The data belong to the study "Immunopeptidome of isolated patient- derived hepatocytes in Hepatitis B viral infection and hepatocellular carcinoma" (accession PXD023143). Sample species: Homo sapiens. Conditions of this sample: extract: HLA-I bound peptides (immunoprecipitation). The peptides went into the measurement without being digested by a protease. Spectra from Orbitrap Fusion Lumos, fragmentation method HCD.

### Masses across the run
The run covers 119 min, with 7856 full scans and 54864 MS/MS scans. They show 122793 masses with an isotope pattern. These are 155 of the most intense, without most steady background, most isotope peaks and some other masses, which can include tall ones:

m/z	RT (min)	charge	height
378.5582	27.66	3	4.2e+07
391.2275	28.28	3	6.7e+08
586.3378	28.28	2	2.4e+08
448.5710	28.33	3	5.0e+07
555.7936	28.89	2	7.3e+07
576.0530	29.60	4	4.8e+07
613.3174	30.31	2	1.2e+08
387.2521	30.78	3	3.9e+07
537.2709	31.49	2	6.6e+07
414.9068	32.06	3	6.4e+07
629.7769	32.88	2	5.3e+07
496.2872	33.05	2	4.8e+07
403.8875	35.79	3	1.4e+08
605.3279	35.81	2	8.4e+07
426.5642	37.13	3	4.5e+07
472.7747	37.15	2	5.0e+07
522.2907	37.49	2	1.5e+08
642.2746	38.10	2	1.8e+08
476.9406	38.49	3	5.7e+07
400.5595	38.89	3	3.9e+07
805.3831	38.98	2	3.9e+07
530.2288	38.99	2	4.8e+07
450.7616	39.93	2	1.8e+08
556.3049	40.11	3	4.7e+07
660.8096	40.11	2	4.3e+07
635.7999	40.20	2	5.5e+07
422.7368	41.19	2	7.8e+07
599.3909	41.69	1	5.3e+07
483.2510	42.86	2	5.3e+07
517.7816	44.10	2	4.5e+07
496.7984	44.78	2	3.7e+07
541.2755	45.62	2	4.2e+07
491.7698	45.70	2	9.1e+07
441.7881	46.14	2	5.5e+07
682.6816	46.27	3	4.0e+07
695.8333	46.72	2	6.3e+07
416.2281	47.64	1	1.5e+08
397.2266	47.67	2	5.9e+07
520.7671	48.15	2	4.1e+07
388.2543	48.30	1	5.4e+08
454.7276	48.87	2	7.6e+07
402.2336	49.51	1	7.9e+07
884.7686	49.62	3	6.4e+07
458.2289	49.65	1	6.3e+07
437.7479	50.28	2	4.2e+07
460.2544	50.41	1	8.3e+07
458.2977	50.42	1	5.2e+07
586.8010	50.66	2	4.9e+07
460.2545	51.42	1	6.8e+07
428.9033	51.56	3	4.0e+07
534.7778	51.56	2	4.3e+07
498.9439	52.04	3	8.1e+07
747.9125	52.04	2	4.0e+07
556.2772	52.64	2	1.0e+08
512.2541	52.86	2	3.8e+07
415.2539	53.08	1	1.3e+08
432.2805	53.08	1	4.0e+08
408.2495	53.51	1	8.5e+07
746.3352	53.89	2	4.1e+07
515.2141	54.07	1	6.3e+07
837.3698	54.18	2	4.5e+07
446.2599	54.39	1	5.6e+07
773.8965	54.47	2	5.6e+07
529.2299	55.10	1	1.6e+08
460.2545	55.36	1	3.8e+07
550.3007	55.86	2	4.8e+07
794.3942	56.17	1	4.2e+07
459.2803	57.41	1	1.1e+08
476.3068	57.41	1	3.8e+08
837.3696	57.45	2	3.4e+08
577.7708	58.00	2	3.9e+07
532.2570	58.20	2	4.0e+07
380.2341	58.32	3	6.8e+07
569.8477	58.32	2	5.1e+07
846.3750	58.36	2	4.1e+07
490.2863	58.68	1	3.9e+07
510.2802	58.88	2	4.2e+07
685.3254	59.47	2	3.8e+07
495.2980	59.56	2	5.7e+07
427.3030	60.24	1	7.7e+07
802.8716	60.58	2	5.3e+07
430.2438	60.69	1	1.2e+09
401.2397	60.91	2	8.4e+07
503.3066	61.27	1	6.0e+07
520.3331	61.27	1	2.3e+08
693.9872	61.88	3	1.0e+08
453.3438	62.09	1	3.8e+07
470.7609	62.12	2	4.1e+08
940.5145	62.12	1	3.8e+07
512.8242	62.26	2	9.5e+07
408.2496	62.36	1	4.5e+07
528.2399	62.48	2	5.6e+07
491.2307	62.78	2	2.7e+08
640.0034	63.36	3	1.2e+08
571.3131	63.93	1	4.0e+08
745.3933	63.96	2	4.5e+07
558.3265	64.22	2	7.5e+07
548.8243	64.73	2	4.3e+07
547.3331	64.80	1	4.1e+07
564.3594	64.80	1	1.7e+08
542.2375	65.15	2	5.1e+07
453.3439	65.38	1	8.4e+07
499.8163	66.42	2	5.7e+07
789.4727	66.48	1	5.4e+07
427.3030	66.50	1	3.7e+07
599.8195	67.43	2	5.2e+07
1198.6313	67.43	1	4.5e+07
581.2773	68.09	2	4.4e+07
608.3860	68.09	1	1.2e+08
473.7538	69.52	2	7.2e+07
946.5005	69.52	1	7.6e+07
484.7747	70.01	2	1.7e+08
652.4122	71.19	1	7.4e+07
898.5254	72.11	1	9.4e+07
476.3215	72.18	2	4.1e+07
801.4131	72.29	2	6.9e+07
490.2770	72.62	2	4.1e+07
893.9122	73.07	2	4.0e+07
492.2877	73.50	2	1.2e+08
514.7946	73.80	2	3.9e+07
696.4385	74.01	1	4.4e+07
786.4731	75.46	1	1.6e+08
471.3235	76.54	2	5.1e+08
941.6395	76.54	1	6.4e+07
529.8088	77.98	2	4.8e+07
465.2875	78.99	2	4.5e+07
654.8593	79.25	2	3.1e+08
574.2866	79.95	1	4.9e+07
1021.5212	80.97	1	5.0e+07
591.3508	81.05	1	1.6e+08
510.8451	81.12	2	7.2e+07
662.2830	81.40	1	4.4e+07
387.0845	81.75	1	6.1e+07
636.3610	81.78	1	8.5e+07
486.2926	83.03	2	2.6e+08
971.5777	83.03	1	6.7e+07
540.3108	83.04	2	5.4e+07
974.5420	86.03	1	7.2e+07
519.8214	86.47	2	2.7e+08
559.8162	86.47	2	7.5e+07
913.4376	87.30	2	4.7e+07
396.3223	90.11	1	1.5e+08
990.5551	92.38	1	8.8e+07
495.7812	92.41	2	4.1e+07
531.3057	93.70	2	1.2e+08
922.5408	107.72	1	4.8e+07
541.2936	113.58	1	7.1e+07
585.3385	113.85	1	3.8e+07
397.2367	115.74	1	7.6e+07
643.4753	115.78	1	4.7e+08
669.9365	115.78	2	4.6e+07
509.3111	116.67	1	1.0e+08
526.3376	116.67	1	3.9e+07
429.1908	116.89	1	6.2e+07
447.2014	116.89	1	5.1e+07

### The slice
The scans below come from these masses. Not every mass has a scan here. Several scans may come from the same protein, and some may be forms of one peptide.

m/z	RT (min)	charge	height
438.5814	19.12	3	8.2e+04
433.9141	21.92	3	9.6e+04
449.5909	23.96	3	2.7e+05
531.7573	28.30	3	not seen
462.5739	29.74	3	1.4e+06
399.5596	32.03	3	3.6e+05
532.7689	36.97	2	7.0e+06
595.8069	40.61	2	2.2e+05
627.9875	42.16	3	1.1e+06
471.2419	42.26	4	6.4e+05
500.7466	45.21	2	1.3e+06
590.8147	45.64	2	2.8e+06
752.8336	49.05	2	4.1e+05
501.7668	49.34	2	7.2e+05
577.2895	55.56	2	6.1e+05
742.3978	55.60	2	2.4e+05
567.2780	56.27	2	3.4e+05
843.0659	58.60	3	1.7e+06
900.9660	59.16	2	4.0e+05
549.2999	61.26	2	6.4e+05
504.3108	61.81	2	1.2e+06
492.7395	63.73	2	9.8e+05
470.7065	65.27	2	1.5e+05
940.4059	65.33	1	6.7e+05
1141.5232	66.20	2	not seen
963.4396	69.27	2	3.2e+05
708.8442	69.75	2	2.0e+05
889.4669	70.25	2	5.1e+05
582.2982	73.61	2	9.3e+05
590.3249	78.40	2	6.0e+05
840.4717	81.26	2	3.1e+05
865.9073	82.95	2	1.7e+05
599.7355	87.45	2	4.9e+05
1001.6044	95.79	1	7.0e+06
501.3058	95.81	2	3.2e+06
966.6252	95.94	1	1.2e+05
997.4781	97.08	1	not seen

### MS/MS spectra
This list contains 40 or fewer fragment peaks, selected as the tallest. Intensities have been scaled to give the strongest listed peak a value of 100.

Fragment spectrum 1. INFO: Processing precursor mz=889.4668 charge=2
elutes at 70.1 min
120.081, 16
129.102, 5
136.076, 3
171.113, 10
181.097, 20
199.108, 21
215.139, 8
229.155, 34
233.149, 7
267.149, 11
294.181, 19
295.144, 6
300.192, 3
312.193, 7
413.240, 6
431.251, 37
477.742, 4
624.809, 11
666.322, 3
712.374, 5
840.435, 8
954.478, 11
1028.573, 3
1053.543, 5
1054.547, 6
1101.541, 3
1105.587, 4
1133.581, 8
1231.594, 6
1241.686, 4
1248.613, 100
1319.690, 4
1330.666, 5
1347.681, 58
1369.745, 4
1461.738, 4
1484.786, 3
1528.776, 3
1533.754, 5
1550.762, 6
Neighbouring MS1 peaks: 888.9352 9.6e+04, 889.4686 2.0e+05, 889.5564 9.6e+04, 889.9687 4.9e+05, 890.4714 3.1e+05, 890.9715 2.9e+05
Peak identities: 120.081 imm(F) | 171.113 int. PT-CO | 181.097 int. PT-H2O | 199.108 int. PT | 215.139 y2-H2O | 233.149 y2 | 267.149 a2 | 294.181 int. PTL-H2O | 295.144 b2 | 312.193 int. PTL | 413.240 y4-H2O | 431.251 y4 | 624.809 b11++ | 1028.573 y9 | 1105.587 a10 | 1133.581 b10 | 1231.594 b11-NH3 | 1241.686 y11 | 1248.613 b11 | 1319.690 a12 | 1330.666 b12-NH3 | 1347.681 b12 | 1369.745 y13
Potential peptides:
1. FFNGANVRQVDVPTLT [secure, 99%]

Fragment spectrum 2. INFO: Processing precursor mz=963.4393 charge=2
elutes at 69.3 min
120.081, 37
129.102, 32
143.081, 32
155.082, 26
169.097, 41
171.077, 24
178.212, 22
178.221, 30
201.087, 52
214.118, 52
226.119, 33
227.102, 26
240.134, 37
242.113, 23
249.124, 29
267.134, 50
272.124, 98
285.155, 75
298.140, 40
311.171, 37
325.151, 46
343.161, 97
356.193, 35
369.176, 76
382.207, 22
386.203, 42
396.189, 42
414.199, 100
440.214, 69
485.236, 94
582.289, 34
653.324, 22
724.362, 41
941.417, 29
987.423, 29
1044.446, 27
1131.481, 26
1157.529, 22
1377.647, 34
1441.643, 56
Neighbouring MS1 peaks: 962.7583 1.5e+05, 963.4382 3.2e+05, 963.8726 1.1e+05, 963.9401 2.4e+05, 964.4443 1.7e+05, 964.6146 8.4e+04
Peak identities: 120.081 imm(F) | 143.081 int. AA | 155.082 int. GP | 169.097 int. AP | 201.087 b2 | 214.118 int. AAA | 240.134 int. AAP | 242.113 int. SGP | 249.124 y2-H2O | 267.134 y2 | 272.124 b3 | 285.155 int. AAAA | 311.171 int. AAAP | 325.151 b4-H2O | 343.161 b4 | 386.203 a5 | 396.189 b5-H2O | 414.199 b5 | 485.236 b6 | 582.289 b7 | 653.324 b8 | 724.362 b9 | 987.423 y8 | 1044.446 y9 | 1131.481 y10 | 1377.647 y14-CH4SO | 1441.643 y14
Potential peptides:
1. AEAAAAPAAASGPNQM(ox)SFTF [secure, 98%]

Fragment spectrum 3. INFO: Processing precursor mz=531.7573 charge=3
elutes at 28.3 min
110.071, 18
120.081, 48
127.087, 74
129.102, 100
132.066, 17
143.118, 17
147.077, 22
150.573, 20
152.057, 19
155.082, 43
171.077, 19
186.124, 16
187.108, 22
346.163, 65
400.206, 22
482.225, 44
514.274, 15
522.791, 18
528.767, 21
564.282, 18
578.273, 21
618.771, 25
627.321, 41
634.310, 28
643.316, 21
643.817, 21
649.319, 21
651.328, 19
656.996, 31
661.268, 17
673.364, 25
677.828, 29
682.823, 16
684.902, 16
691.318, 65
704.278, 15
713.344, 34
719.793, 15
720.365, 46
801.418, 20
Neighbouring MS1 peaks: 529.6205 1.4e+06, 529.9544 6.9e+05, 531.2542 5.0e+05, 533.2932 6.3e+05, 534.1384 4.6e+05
Peak identities: none
Potential peptides: unidentified

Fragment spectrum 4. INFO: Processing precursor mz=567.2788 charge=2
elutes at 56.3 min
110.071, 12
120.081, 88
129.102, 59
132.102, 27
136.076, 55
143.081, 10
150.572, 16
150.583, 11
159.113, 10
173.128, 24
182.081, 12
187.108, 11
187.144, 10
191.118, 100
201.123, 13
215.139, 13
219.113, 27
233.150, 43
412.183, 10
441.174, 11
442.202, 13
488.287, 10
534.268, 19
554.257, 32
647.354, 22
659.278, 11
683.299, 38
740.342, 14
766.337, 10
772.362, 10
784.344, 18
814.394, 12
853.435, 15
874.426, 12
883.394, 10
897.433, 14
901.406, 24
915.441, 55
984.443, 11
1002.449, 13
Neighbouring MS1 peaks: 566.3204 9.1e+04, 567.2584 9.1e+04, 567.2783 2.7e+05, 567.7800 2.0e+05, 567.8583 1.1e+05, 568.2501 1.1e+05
Peak identities: 110.071 imm(H) | 120.081 imm(F) | 132.102 y1 | 191.118 a2 | 215.139 y2-H2O | 219.113 b2 | 233.150 y2 | 441.174 int. TSDH | 442.202 b8-H2O++ | 659.278 b6 | 772.362 b7 | 814.394 y7 | 883.394 b8-H2O | 897.433 y8-H2O | 901.406 b8 | 915.441 y8 | 984.443 b9-H2O | 1002.449 b9
Potential peptides:
1. AFTSDHIETL [secure, 99%]

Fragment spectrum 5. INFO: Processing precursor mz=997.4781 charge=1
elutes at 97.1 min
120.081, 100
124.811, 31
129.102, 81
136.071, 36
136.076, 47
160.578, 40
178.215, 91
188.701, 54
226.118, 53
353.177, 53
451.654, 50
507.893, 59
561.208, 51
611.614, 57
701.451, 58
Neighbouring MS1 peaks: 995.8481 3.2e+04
Peak identities: none
Potential peptides: unidentified

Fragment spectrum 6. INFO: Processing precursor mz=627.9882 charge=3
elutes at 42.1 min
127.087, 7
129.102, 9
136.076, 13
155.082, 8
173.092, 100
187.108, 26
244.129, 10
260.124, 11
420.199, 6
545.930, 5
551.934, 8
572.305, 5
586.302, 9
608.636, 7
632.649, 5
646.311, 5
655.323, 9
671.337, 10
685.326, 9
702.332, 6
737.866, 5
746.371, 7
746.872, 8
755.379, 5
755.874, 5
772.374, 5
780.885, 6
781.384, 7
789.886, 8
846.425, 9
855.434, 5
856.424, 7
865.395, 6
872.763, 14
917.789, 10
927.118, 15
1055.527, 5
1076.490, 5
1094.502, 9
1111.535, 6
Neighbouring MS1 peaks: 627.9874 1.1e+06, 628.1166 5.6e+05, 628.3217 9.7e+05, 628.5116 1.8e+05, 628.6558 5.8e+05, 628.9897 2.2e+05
Peak identities: 136.076 imm(Y) | 155.082 y2-H2O | 173.092 y2 | 260.124 y3 | 646.311 b11-H2O++ | 655.323 b11++ | 702.332 b6 | 746.371 b13-H2O++ | 746.872 b13-H2O++ iso1 | 755.379 b13++ | 755.874 b13++ iso1 | 846.425 b15-H2O++ | 855.434 b15++ | 865.395 b7 | 1076.490 b9-H2O | 1094.502 b9
Potential peptides:
1. EALHNHYTQKSLSLSPG [probable, 90%]

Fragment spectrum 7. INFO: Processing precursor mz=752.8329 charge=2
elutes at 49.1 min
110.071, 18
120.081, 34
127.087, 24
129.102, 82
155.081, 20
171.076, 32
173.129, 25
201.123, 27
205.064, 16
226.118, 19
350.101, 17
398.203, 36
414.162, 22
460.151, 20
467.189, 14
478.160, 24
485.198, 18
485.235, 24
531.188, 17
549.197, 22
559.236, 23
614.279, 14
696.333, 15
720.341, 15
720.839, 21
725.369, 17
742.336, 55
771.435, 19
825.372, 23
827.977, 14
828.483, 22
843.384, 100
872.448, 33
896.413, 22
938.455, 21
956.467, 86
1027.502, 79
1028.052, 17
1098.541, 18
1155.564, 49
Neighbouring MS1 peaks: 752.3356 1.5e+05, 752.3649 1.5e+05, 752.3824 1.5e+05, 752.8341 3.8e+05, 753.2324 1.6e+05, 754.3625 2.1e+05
Peak identities: 110.071 imm(H) | 205.064 int. M(ox)G | 350.101 b3 | 398.203 y3 | 414.162 b5-CH4SO | 460.151 b5-H2O | 478.160 b5 | 485.198 b6-CH4SO | 485.235 y4 | 531.188 b6-H2O | 549.197 b6 | 614.279 y5 | 742.336 y7 | 825.372 y8-H2O | 843.384 y8 | 938.455 y9-H2O | 956.467 y9 | 1027.502 y10 | 1098.541 y11 | 1155.564 y12
Potential peptides:
1. SDM(ox)GAALTGAESHEL [secure, 99%]

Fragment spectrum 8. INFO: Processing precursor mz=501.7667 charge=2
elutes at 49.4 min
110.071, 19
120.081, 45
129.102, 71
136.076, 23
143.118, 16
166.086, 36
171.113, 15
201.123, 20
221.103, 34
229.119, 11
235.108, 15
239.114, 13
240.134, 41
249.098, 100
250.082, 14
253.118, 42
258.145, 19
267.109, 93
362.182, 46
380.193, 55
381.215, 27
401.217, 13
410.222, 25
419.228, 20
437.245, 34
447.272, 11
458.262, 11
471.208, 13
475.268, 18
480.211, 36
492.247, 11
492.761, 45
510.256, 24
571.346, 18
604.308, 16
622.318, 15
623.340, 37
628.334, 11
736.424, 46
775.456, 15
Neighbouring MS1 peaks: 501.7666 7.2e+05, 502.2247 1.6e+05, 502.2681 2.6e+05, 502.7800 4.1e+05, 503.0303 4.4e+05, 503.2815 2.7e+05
Peak identities: 110.071 imm(H) | 120.081 imm(F) | 143.118 int. AV-CO | 166.086 y1 | 171.113 int. AV | 235.108 y2-H2O | 239.114 a2 | 240.134 int. AVS-H2O | 249.098 b2-H2O | 253.118 y2 | 258.145 int. AVS | 267.109 b2 | 362.182 b3-H2O | 380.193 b3 | 410.222 b8-H2O++ | 419.228 b8++ | 437.245 y8++ | 475.268 b4-H2O | 492.247 y5-H2O | 492.761 prec-H2O++ | 510.256 y5 | 623.340 y6 | 736.424 y7
Potential peptides:
1. EHLLAVSSF [secure, 99%]

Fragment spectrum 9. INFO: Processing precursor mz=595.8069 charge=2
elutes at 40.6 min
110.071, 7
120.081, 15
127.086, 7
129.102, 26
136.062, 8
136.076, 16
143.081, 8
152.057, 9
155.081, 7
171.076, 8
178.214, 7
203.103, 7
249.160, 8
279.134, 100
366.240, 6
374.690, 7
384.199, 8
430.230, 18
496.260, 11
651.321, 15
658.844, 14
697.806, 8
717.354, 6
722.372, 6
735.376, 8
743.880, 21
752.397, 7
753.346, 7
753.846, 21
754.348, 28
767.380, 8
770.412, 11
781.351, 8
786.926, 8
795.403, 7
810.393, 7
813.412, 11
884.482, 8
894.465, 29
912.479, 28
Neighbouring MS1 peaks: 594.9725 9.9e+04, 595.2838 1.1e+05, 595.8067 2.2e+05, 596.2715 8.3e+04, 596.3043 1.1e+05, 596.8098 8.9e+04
Peak identities: 136.076 imm(Y) | 143.081 b2 | 279.134 y2 | 430.230 int. TAEK | 496.260 y9++ | 722.372 y6 | 795.403 b9-H2O | 813.412 b9 | 884.482 a10 | 894.465 y8 | 912.479 b10
Potential peptides:
1. AAGPTAEKSVPY [secure, 99%]

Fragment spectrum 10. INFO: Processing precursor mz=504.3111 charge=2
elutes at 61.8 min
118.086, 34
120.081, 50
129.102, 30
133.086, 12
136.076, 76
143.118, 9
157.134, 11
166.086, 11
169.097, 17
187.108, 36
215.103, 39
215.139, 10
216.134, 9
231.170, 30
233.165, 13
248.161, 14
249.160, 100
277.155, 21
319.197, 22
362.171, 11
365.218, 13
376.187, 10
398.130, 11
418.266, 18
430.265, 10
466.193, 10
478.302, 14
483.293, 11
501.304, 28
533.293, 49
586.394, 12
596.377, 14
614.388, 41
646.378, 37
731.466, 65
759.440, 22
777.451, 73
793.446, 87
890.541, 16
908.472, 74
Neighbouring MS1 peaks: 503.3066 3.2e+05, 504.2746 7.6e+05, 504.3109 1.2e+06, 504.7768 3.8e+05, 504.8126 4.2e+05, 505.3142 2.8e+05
Peak identities: 118.086 y1 | 136.076 imm(Y) | 231.170 y2 | 249.160 a2 | 277.155 b2 | 430.265 int. ISKT | 731.466 y7 | 759.440 b7-H2O | 777.451 b7 | 890.541 b8
Potential peptides:
1. YISKTIALV [probable, 90%]
Probably mixed in: VDFIDVATK [z=2] - 215.103 b2 | 248.161 y2 | 319.197 y3 | 362.171 b3 | 418.266 y4 | 533.293 y5 | 646.378 y6 | 793.446 y7 | 908.472 y8

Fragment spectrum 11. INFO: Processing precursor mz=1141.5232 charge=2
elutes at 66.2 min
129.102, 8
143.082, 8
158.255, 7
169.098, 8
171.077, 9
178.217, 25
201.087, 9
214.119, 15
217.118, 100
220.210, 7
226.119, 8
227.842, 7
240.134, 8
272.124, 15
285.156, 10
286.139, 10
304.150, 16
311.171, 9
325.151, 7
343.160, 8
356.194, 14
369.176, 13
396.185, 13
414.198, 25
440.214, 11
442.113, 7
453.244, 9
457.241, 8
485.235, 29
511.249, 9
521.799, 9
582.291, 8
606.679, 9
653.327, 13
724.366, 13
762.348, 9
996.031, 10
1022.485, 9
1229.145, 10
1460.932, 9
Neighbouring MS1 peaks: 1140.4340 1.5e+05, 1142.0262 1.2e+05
Compared with scan 2, this peptide measures about 356.17 Da heavier. Shared peaks include scan 2's b2, b3, b4, b5, b6, b7, b8 and b9.
Peak identities: 143.082 int. AA | 169.098 int. AP | 201.087 b2 | 214.119 int. AAA | 217.118 y2 | 240.134 int. AAP | 272.124 b3 | 285.156 int. AAAA | 286.139 y3-H2O | 304.150 y3 | 311.171 int. AAAP | 325.151 b4-H2O | 343.160 b4 | 396.185 b5-H2O | 414.198 b5 | 457.241 a6 | 485.235 b6 | 582.291 b7 | 653.327 b8 | 724.366 b9
Potential peptides:
1. AEAAAAPAAASGPNQM(ox)SFTFASPT [probable, 90%]

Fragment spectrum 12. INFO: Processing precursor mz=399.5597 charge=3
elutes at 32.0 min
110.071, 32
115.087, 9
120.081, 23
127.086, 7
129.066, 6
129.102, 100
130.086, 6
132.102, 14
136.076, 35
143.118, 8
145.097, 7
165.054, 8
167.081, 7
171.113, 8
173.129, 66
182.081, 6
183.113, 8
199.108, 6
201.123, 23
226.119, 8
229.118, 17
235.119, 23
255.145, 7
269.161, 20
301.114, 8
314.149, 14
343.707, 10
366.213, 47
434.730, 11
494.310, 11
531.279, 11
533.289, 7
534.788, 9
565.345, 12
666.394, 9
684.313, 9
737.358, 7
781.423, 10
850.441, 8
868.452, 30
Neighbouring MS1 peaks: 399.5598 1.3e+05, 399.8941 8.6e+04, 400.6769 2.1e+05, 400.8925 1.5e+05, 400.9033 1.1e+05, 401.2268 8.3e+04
Peak identities: 110.071 imm(H) | 132.102 y1 | 199.108 b2-NH3 | 269.161 y2 | 366.213 y3 | 434.730 y8++ | 494.310 y4 | 531.279 b5 | 533.289 b10++ | 534.788 y10++ | 565.345 y5 | 666.394 y6 | 781.423 y7 | 850.441 y8-H2O | 868.452 y8
Potential peptides:
1. KSLSDTAKPHI [secure, 99%]

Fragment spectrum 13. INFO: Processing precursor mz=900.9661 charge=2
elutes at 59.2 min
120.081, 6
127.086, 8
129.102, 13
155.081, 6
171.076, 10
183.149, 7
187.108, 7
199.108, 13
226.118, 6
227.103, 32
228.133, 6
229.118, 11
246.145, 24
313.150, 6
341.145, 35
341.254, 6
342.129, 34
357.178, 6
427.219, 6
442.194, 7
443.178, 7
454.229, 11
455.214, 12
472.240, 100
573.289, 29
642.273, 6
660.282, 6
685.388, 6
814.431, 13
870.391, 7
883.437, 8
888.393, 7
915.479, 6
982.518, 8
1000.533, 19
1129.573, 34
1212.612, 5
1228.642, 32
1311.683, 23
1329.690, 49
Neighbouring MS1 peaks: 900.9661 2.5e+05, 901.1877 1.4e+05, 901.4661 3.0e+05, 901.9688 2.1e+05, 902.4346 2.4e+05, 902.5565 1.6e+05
Peak identities: 187.108 int. VS | 199.108 int. TP | 227.103 int. PE | 228.133 y2-H2O | 229.118 y2-NH3 | 246.145 y2 | 341.145 int. PEN | 341.254 b3 | 357.178 y3-H2O | 427.219 int. EVTP | 442.194 int. TPEN | 454.229 y4-H2O | 455.214 y4-NH3 | 472.240 y4 | 573.289 y5 | 685.388 b7 | 814.431 b8 | 982.518 b10-H2O | 1000.533 b10 | 1129.573 b11 | 1228.642 b12 | 1311.683 b13-H2O | 1329.690 b13
Potential peptides:
1. KIVSGEAESVEVTPENL [secure, 99%]

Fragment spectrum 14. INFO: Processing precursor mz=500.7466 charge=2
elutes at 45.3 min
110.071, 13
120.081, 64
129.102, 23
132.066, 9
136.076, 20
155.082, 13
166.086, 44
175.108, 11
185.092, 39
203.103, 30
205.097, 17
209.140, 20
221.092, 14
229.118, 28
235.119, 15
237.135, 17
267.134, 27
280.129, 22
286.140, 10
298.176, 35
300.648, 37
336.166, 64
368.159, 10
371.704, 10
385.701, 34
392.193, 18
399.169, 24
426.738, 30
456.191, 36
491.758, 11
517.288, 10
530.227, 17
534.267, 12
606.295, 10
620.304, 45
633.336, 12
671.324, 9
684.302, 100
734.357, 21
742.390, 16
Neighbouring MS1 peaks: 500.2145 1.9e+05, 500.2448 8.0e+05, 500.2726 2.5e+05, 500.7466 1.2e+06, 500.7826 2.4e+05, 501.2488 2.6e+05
Peak identities: 110.071 imm(H) | 120.081 imm(F) | 166.086 y1 | 267.134 y2 | 371.704 y6++ | 606.295 b6 | 734.357 b7 | 742.390 y6
Potential peptides:
1. GSNPHLQTF [secure, 99%]

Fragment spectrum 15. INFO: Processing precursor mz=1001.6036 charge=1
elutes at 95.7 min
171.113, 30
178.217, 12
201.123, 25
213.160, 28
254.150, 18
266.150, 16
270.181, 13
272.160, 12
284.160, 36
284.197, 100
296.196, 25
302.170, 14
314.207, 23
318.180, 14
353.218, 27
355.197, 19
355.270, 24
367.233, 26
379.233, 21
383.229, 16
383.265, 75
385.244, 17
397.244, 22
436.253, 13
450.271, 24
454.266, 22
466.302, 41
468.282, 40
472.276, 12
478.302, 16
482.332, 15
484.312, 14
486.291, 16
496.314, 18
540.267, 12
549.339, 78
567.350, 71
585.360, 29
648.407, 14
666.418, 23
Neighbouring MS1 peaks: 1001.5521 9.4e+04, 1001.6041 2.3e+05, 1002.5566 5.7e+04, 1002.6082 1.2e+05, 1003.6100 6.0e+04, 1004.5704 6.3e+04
Peak identities: 171.113 b2 | 284.160 int. VTT-H2O | 284.197 b3 | 296.196 int. LVT-H2O | 302.170 int. VTT | 314.207 int. LVT | 318.180 y2 | 355.270 a4 | 383.265 b4 | 466.302 b5-H2O | 484.312 b5 | 567.350 b6-H2O | 585.360 b6 | 666.418 b7-H2O
Potential peptides:
1. AVLVTTVLW [probable, 95%]

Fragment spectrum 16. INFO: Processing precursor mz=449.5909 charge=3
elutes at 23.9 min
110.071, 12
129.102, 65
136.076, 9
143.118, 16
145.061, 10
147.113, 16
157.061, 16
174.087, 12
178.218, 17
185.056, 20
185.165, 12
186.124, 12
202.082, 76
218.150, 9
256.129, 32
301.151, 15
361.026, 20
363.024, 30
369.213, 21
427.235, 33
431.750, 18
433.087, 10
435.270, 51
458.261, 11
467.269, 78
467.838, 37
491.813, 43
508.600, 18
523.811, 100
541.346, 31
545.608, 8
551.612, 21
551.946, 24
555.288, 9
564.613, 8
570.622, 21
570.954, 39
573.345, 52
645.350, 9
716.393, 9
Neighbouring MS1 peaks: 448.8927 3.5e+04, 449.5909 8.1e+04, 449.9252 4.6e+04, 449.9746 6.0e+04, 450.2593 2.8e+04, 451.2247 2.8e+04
Peak identities: 129.102 y1-H2O | 147.113 y1 | 174.087 a2 | 185.056 b2-NH3 | 202.082 b2 | 218.150 y2 | 301.151 b3 | 431.750 y8++ | 435.270 y9-CH4SO++ | 467.269 y9++ | 491.813 y10-CH4SO++ | 523.811 y10++ | 541.346 y11-CH4SO++ | 573.345 y11++
Potential peptides:
1. SNVLAAM(ox)RKAAAK [secure, 99%]

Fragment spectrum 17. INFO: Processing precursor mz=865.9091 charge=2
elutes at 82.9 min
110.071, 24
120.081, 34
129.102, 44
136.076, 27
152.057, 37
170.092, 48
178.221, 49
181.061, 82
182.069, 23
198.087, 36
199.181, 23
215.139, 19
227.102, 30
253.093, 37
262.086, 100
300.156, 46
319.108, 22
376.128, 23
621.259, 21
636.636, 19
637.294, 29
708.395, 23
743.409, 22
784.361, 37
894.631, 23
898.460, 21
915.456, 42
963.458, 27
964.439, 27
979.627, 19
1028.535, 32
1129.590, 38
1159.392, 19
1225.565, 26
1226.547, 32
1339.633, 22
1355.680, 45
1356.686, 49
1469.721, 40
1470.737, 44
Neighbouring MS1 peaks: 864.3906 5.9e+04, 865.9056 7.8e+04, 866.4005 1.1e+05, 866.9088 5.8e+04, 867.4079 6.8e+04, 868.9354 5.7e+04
Peak identities: 110.071 imm(H) | 120.081 imm(F) | 198.087 b2-CH4SO | 262.086 b2 | 319.108 b3 | 376.128 b4 | 743.409 y6 | 915.456 y8 | 1028.535 y9 | 1129.590 y10 | 1355.680 y12 | 1356.686 y12 iso1 | 1469.721 y14
Potential peptides:
1. NM(ox)GGPETLGDVHDFLL [probable, 90%]

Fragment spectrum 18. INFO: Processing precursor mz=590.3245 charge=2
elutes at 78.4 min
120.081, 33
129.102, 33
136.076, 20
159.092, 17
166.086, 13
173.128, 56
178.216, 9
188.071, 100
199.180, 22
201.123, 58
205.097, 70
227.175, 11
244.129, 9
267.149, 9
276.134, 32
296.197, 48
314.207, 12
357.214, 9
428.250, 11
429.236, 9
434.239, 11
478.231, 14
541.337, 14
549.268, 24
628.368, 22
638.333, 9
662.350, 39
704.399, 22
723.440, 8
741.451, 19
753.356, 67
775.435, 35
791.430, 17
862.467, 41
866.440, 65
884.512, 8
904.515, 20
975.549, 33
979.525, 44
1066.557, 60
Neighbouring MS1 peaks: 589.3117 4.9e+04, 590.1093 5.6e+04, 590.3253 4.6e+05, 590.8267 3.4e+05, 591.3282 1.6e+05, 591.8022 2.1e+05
Peak identities: 136.076 imm(Y) | 159.092 imm(W) | 173.128 a2 | 199.180 int. LL-CO | 201.123 b2 | 205.097 y1 | 227.175 int. LL | 244.129 int. DK | 276.134 y2 | 296.197 b3-H2O | 314.207 b3 | 357.214 int. LDK | 428.250 int. LDKA | 429.236 int. SLLD | 434.239 int. KAYA | 478.231 int. DKAY | 638.333 y5 | 723.440 b7-H2O | 741.451 b7 | 753.356 y6 | 866.440 y7 | 904.515 b8 | 975.549 b9 | 979.525 y8 | 1066.557 y9
Potential peptides:
1. ISLLDKAYAW [secure, 99%]

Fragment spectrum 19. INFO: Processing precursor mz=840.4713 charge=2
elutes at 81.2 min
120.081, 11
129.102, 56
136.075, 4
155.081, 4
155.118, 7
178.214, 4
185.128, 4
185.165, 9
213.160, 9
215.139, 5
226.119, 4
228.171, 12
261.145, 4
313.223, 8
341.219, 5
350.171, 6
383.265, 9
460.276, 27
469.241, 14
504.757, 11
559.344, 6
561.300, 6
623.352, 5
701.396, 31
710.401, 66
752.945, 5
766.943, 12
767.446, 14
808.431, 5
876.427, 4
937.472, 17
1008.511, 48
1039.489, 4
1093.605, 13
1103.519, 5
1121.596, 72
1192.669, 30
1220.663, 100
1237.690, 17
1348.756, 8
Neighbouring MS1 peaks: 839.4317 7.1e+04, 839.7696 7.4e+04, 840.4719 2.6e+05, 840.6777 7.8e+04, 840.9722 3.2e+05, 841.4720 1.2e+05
Peak identities: 185.128 int. AL | 185.165 int. LV-CO | 213.160 int. LV | 228.171 int. VK | 261.145 y2 | 313.223 int. KAL | 460.276 y4 | 469.241 b8++ | 504.757 b9++ | 559.344 y5 | 561.300 b10++ | 623.352 b5 | 701.396 b13-H2O++ | 710.401 b13++ | 766.943 b14++ | 767.446 b14++ iso1 | 808.431 b7 | 937.472 b8 | 1008.511 b9 | 1093.605 a10 | 1121.596 b10 | 1192.669 a11 | 1220.663 b11 | 1348.756 b12
Potential peptides:
1. (pyro)-QIRIEANEALVKALE [secure, 99%]

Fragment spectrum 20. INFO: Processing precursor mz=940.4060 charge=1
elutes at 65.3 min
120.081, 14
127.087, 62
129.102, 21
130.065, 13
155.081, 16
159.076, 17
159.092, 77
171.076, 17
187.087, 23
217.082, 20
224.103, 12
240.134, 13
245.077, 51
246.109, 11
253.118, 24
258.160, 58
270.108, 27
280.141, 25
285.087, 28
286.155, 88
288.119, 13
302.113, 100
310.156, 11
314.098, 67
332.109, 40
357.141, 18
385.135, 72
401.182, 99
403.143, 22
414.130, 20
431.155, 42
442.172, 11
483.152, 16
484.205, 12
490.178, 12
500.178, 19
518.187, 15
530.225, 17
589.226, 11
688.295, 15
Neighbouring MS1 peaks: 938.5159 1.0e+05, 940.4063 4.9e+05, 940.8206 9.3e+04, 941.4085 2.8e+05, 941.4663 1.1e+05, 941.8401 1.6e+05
Peak identities: 120.081 imm(F) | 159.092 imm(W) | 246.109 int. SAS | 253.118 y2 | 258.160 a2 | 270.108 int. ESA-H2O | 286.155 b2 | 288.119 int. ESA | 314.098 int. DES-H2O | 332.109 int. DES | 401.182 b3 | 403.143 int. DESA | 431.155 int. WDE | 518.187 int. WDES | 530.225 b4 | 688.295 b6
Potential peptides:
1. VWDESASF [probable, 95%]

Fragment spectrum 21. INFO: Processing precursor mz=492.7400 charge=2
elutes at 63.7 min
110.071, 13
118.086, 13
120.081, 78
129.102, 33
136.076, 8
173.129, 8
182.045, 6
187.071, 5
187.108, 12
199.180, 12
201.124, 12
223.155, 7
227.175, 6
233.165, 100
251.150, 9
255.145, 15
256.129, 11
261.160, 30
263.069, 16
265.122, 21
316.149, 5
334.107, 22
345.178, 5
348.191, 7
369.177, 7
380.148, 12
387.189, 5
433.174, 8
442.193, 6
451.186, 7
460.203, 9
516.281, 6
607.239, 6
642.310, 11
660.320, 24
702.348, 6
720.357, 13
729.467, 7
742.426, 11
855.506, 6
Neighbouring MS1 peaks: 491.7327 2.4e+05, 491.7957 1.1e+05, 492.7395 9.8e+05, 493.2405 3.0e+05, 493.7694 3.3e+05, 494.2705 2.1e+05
Peak identities: 118.086 y1 | 120.081 imm(F) | 187.071 int. AD | 187.108 int. SV | 201.124 y2-CH4SO | 233.165 a2 | 261.160 b2 | 263.069 int. DM(ox) | 265.122 y2 | 316.149 y3-CH4SO | 334.107 int. ADM(ox) | 345.178 int. SSVA | 348.191 b3 | 380.148 y3 | 387.189 y4-CH4SO | 433.174 y4-H2O | 451.186 y4 | 516.281 b5-H2O | 660.320 y7-CH4SO | 702.348 b7-H2O | 720.357 b7
Potential peptides:
1. FLSSVADM(ox)V [secure, 99%]

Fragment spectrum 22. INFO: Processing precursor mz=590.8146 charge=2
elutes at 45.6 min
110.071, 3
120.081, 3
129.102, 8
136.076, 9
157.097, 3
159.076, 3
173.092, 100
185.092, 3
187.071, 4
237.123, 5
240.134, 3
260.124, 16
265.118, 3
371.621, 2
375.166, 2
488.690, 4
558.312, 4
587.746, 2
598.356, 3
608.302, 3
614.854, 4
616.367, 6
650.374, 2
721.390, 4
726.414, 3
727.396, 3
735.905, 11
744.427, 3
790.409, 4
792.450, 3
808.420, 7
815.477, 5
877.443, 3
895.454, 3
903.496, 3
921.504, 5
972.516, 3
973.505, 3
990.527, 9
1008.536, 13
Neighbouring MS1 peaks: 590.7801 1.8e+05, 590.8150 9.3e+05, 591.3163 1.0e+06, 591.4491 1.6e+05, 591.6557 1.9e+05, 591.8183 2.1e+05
Peak identities: 136.076 imm(Y) | 157.097 int. SP-CO | 173.092 y2 | 185.092 int. SP | 237.123 a2 | 260.124 y3 | 265.118 b2 | 375.166 b3-H2O | 608.302 b5 | 721.390 b6 | 790.409 b7-H2O | 808.420 b7 | 903.496 b8-H2O | 921.504 b8 | 990.527 b9-H2O | 1008.536 b9
Potential peptides:
1. YTQKSLSLSPG [secure, 99%]

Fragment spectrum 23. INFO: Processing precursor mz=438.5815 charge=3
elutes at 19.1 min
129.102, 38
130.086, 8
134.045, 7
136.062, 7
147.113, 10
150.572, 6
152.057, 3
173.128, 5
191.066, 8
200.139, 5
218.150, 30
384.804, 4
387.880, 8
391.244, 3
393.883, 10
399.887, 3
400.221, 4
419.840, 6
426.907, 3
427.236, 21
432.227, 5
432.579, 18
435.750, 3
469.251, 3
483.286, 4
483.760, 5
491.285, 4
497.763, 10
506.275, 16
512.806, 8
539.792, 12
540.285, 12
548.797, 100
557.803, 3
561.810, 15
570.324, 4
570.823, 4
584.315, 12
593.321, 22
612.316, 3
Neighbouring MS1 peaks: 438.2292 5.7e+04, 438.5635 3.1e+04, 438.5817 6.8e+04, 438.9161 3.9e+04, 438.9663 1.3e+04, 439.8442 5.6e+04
Peak identities: 129.102 y1-H2O | 130.086 y1-NH3 | 147.113 y1 | 173.128 a2 | 200.139 y2-H2O | 218.150 y2 | 427.236 b7++ | 432.579 prec-H2O+++ | 491.285 b8++ | 539.792 b9-H2O++ | 540.285 b9-NH3++ | 548.797 b9++ | 584.315 b10++
Potential peptides:
1. SLRRPQDKDAK [probable, 90%]

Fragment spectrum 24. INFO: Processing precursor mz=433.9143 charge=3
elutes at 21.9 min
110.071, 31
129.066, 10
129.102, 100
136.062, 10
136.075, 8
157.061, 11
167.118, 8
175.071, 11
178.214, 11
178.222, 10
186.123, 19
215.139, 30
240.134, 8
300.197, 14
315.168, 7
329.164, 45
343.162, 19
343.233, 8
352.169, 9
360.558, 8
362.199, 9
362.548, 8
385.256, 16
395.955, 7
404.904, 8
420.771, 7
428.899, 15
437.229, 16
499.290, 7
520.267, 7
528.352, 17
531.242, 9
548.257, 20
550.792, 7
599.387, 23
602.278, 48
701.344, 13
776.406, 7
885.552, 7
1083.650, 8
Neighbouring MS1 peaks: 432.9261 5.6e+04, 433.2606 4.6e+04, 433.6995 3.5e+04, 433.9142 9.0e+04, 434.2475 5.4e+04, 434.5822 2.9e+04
Peak identities: 175.071 a2 | 215.139 y2 | 300.197 y6++ | 343.233 y3 | 385.256 int. AGKK | 404.904 y12+++ | 420.771 y9++ | 528.352 y5 | 531.242 b5 | 599.387 y6 | 602.278 b6 | 701.344 b7
Potential peptides:
1. SDEKAAVAGKKPV [secure, 99%]

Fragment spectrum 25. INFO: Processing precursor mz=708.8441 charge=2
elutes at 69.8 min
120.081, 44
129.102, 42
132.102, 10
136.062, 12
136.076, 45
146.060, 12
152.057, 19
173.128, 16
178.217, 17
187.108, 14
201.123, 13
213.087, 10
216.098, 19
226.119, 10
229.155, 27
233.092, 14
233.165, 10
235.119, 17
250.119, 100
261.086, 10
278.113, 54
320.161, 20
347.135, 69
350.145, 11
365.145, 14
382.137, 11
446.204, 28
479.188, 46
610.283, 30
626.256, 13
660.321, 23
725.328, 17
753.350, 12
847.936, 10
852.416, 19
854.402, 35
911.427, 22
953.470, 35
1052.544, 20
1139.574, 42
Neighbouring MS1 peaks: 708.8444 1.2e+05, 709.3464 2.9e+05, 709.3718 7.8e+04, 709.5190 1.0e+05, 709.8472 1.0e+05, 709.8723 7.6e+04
Peak identities: 120.081 imm(F) | 132.102 y1 | 136.076 imm(Y) | 187.108 int. SV | 229.155 y2 | 235.119 int. PH | 250.119 a2 | 261.086 b2-NH3 | 278.113 b2 | 347.135 b3-H2O | 350.145 int. PHD | 365.145 b3 | 382.137 int. HDE | 446.204 b4-H2O | 479.188 int. PHDE | 610.283 y5 | 854.402 y7 | 953.470 y8 | 1052.544 y9 | 1139.574 y10
Potential peptides:
1. NYSVVFPHDEPL [secure, 99%]

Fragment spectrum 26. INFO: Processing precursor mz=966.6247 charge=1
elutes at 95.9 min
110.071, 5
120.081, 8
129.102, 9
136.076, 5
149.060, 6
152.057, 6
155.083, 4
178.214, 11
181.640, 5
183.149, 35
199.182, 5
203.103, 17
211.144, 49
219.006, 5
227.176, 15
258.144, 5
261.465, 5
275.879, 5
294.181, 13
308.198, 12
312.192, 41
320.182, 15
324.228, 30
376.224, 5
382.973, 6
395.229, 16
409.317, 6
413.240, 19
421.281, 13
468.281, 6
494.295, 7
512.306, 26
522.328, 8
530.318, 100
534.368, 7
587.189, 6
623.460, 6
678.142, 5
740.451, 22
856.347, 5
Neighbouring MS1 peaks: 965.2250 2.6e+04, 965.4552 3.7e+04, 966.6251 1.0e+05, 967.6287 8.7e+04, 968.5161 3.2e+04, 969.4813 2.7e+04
Peak identities: 199.182 a2 | 227.176 b2 | 294.181 int. PLT-H2O | 308.198 int. PLP | 312.192 int. PLT | 320.182 y3 | 324.228 b3 | 413.240 int. PLTT | 421.281 int. LPLP | 512.306 y5-H2O | 522.328 int. PLPLT | 530.318 y5 | 534.368 b5 | 740.451 y7
Potential peptides:
1. LLPLPLTTV [secure, 98%]

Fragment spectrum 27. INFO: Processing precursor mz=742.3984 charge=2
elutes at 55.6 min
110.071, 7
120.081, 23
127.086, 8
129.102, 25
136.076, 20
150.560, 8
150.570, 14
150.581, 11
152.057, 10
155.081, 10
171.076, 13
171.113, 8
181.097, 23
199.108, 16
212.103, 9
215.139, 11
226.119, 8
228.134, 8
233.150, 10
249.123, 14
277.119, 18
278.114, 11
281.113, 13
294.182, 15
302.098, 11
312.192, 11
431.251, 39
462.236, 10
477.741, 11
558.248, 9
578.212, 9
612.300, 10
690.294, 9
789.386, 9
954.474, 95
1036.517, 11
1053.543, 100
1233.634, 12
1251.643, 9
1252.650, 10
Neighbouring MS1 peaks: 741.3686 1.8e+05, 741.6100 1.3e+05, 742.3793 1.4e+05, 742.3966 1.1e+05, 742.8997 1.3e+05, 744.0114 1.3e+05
Compared with scan 1, this peptide measures about 294.14 Da lighter. The peaks in common include that scan's y2 and y4. Shifted by that mass, divided by the ion's charge: that scan's b11 to 954.474 (b9 here), b11++ to 477.741 (b9++ here), b12 to 1053.543 (b10 here).
Peak identities: 171.113 int. PT-CO | 181.097 int. PT-H2O | 199.108 int. PT | 215.139 y2-H2O | 228.134 int. QV | 233.150 y2 | 294.182 int. PTL-H2O | 312.192 int. PTL | 431.251 y4 | 477.741 b9++ | 954.474 b9 | 1036.517 b10-NH3 | 1053.543 b10 | 1233.634 b12-H2O | 1251.643 b12 | 1252.650 b12 iso1
Potential peptides:
1. NGANVRQVDVPTLT [uncertain, 60%]

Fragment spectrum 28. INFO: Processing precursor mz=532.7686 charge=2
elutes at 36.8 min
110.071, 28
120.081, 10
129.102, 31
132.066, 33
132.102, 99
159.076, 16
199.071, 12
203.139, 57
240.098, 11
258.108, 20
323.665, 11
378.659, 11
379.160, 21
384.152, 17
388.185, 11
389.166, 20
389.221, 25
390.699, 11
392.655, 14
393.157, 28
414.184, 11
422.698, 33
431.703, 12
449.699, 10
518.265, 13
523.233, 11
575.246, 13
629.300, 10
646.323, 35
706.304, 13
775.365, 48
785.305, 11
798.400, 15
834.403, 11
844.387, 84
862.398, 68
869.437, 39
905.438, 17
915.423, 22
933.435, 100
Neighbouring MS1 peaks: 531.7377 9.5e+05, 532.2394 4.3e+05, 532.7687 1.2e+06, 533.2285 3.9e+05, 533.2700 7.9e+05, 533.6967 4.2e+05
Peak identities: 132.102 y1 | 159.076 int. SA | 203.139 y2 | 240.098 int. EQ-H2O | 258.108 int. EQ | 323.665 b5++ | 388.185 b6++ | 389.221 b3 | 422.698 b7-H2O++ | 431.703 b7++ | 518.265 b4 | 629.300 b5-NH3 | 646.323 b5 | 775.365 b6 | 798.400 b7-CH4SO | 834.403 a7 | 844.387 b7-H2O | 862.398 b7 | 869.437 b8-CH4SO | 905.438 a8 | 915.423 b8-H2O | 933.435 b8
Potential peptides:
1. KLM(ox)EQESAL [secure, 99%]

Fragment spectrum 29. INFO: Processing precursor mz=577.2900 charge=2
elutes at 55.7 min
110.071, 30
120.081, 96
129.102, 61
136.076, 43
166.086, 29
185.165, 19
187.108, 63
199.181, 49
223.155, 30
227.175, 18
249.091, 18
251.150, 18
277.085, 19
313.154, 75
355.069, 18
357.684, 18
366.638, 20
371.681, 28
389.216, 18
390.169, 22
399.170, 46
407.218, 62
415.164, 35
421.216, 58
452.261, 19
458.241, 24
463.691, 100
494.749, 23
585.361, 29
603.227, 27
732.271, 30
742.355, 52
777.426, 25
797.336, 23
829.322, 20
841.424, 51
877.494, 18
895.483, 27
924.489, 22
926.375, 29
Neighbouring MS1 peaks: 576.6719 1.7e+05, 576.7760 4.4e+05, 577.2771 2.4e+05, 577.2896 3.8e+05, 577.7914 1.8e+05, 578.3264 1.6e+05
Peak identities: 110.071 imm(H) | 120.081 imm(F) | 166.086 y1 | 249.091 a2 | 277.085 b2 | 313.154 y2 | 371.681 b6++ | 390.169 b3 | 421.216 b7++ | 452.261 int. KSHV | 494.749 b8++ | 742.355 b6 | 777.426 b7-CH4SO | 841.424 b7 | 877.494 y7 | 924.489 b8-CH4SO
Potential peptides:
1. M(ox)EIKSHVFF [secure, 99%]

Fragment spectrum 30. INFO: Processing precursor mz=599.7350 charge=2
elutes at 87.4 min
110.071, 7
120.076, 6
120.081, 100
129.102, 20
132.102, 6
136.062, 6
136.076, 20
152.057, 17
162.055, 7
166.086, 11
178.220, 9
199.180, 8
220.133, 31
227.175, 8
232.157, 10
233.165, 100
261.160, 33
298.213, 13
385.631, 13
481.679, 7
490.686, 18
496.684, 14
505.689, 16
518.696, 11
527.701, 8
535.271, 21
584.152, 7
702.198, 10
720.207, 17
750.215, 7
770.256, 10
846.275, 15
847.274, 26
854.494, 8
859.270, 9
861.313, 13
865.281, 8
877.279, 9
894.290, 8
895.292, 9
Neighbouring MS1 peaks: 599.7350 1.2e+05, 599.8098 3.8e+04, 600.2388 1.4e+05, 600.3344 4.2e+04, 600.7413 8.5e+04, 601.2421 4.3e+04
Peak identities: none
Potential peptides: not identified

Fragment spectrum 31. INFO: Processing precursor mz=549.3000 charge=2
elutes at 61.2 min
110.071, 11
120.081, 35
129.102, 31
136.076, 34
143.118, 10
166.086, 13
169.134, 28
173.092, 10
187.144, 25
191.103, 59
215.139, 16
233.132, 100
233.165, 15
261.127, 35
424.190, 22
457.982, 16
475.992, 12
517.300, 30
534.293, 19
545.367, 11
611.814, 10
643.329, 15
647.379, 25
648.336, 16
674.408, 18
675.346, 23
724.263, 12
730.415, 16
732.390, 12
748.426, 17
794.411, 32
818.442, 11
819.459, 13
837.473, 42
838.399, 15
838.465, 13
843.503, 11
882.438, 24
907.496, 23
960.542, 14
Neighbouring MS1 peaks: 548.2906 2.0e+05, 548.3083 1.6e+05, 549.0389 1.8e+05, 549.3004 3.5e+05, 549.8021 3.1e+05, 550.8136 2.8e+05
Peak identities: 136.076 imm(Y) | 173.092 y2-H2O | 187.144 int. LT-CO | 191.103 y2 | 215.139 int. LT | 233.132 a2 | 261.127 b2 | 424.190 b3 | 517.300 prec-CH4SO++ | 534.293 int. LYEK | 545.367 y5 | 674.408 y6 | 730.415 b6-CH4SO | 794.411 b6 | 819.459 y7-H2O | 837.473 y7 | 843.503 b7-CH4SO | 907.496 b7
Potential peptides:
1. M(ox)LYEKLLTA [secure, 99%]

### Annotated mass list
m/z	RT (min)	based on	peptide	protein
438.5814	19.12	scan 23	SLRRPQDKDAK	LONP1
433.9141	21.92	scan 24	SDEKAAVAGKKPV	RPL4
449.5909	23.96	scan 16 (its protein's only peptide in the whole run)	SNVLAAM(ox)RKAAAK	RPL36 (rests on one peptide)
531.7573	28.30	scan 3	not assigned	-
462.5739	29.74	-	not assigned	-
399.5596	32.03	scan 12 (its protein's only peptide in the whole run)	KSLSDTAKPHI	KLF10 (rests on one peptide)
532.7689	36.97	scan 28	KLM(ox)EQESAL	CLEC4G
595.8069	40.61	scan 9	AAGPTAEKSVPY	SARDH
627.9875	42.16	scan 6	EALHNHYTQKSLSLSPG	Immunoglobulin gamma-1 heavy chain (P0DOX5)
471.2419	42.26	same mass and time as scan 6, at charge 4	EALHNHYTQKSLSLSPG	Immunoglobulin gamma-1 heavy chain (P0DOX5)
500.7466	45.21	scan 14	GSNPHLQTF	ESYT1
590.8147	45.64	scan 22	YTQKSLSLSPG	Immunoglobulin gamma-1 heavy chain (P0DOX5)
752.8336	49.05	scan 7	SDM(ox)GAALTGAESHEL	LONP1
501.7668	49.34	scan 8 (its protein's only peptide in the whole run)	EHLLAVSSF	DNHD1 (rests on one peptide)
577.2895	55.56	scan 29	M(ox)EIKSHVFF	SGK1
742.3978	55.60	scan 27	NGANVRQVDVPTLT (uncertain)	ATP5F1D, if the peptide is right
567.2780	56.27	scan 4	AFTSDHIETL	FECH
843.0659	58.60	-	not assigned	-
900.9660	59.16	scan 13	KIVSGEAESVEVTPENL	LONP1
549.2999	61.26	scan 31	M(ox)LYEKLLTA	HECW2 (or a close relative)
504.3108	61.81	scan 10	YISKTIALV	EXOC3L2
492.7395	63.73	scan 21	FLSSVADM(ox)V	APPL2
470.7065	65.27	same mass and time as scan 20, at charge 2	VWDESASF	ESYT1
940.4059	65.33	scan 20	VWDESASF	ESYT1
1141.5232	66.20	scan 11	AEAAAAPAAASGPNQM(ox)SFTFASPT	ATP5F1D
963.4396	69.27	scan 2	AEAAAAPAAASGPNQM(ox)SFTF	ATP5F1D
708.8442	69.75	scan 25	NYSVVFPHDEPL	SARDH
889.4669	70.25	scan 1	FFNGANVRQVDVPTLT	ATP5F1D
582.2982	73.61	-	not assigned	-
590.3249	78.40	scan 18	ISLLDKAYAW	STAB2
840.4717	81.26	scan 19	(pyro)-QIRIEANEALVKALE	ATP5F1D
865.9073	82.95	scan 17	NM(ox)GGPETLGDVHDFLL	FECH
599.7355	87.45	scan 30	not assigned	-
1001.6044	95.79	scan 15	AVLVTTVLW	CLEC4G
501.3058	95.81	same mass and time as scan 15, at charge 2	AVLVTTVLW	CLEC4G
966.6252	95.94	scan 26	LLPLPLTTV	SDC3
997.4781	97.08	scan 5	not assigned	-

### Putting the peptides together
- Scans 1, 2, 11 and 19: 4 peptides of ATP synthase F(1) complex subunit delta, mitochondrial (ATP5F1D, P30049). These scans cover residues 23-46, 49-64 and 154-168 of its 168 residues. Scan 27 may belong here too.
- Scans 4 and 17: 2 peptides of Ferrochelatase, mitochondrial (FECH, P22830). These scans cover residues 75-90 and 336-345 of its 423 residues.
- Scans 6 and 22: 2 peptides of Immunoglobulin gamma-1 heavy chain (P0DOX5). These scans cover residues 432-448 of its 449 residues.
- Scans 7, 13 and 23: 3 peptides of Lon protease homolog, mitochondrial (LONP1, P36776). These scans cover residues 332-346, 726-742 and 783-793 of its 959 residues.
- Scans 9 and 25: 2 peptides of Sarcosine dehydrogenase, mitochondrial (SARDH, Q9UL12). These scans cover residues 31-42 and 467-478 of its 918 residues.
- Scans 14 and 20: 2 peptides of Extended synaptotagmin-1 (ESYT1, Q9BSJ8). These scans cover residues 171-179 and 844-851 of its 1104 residues.
- Scans 15 and 28: 2 peptides of C-type lectin domain family 4 member G (CLEC4G, Q6UXB4). These scans cover residues 37-45 and 115-123 of its 293 residues.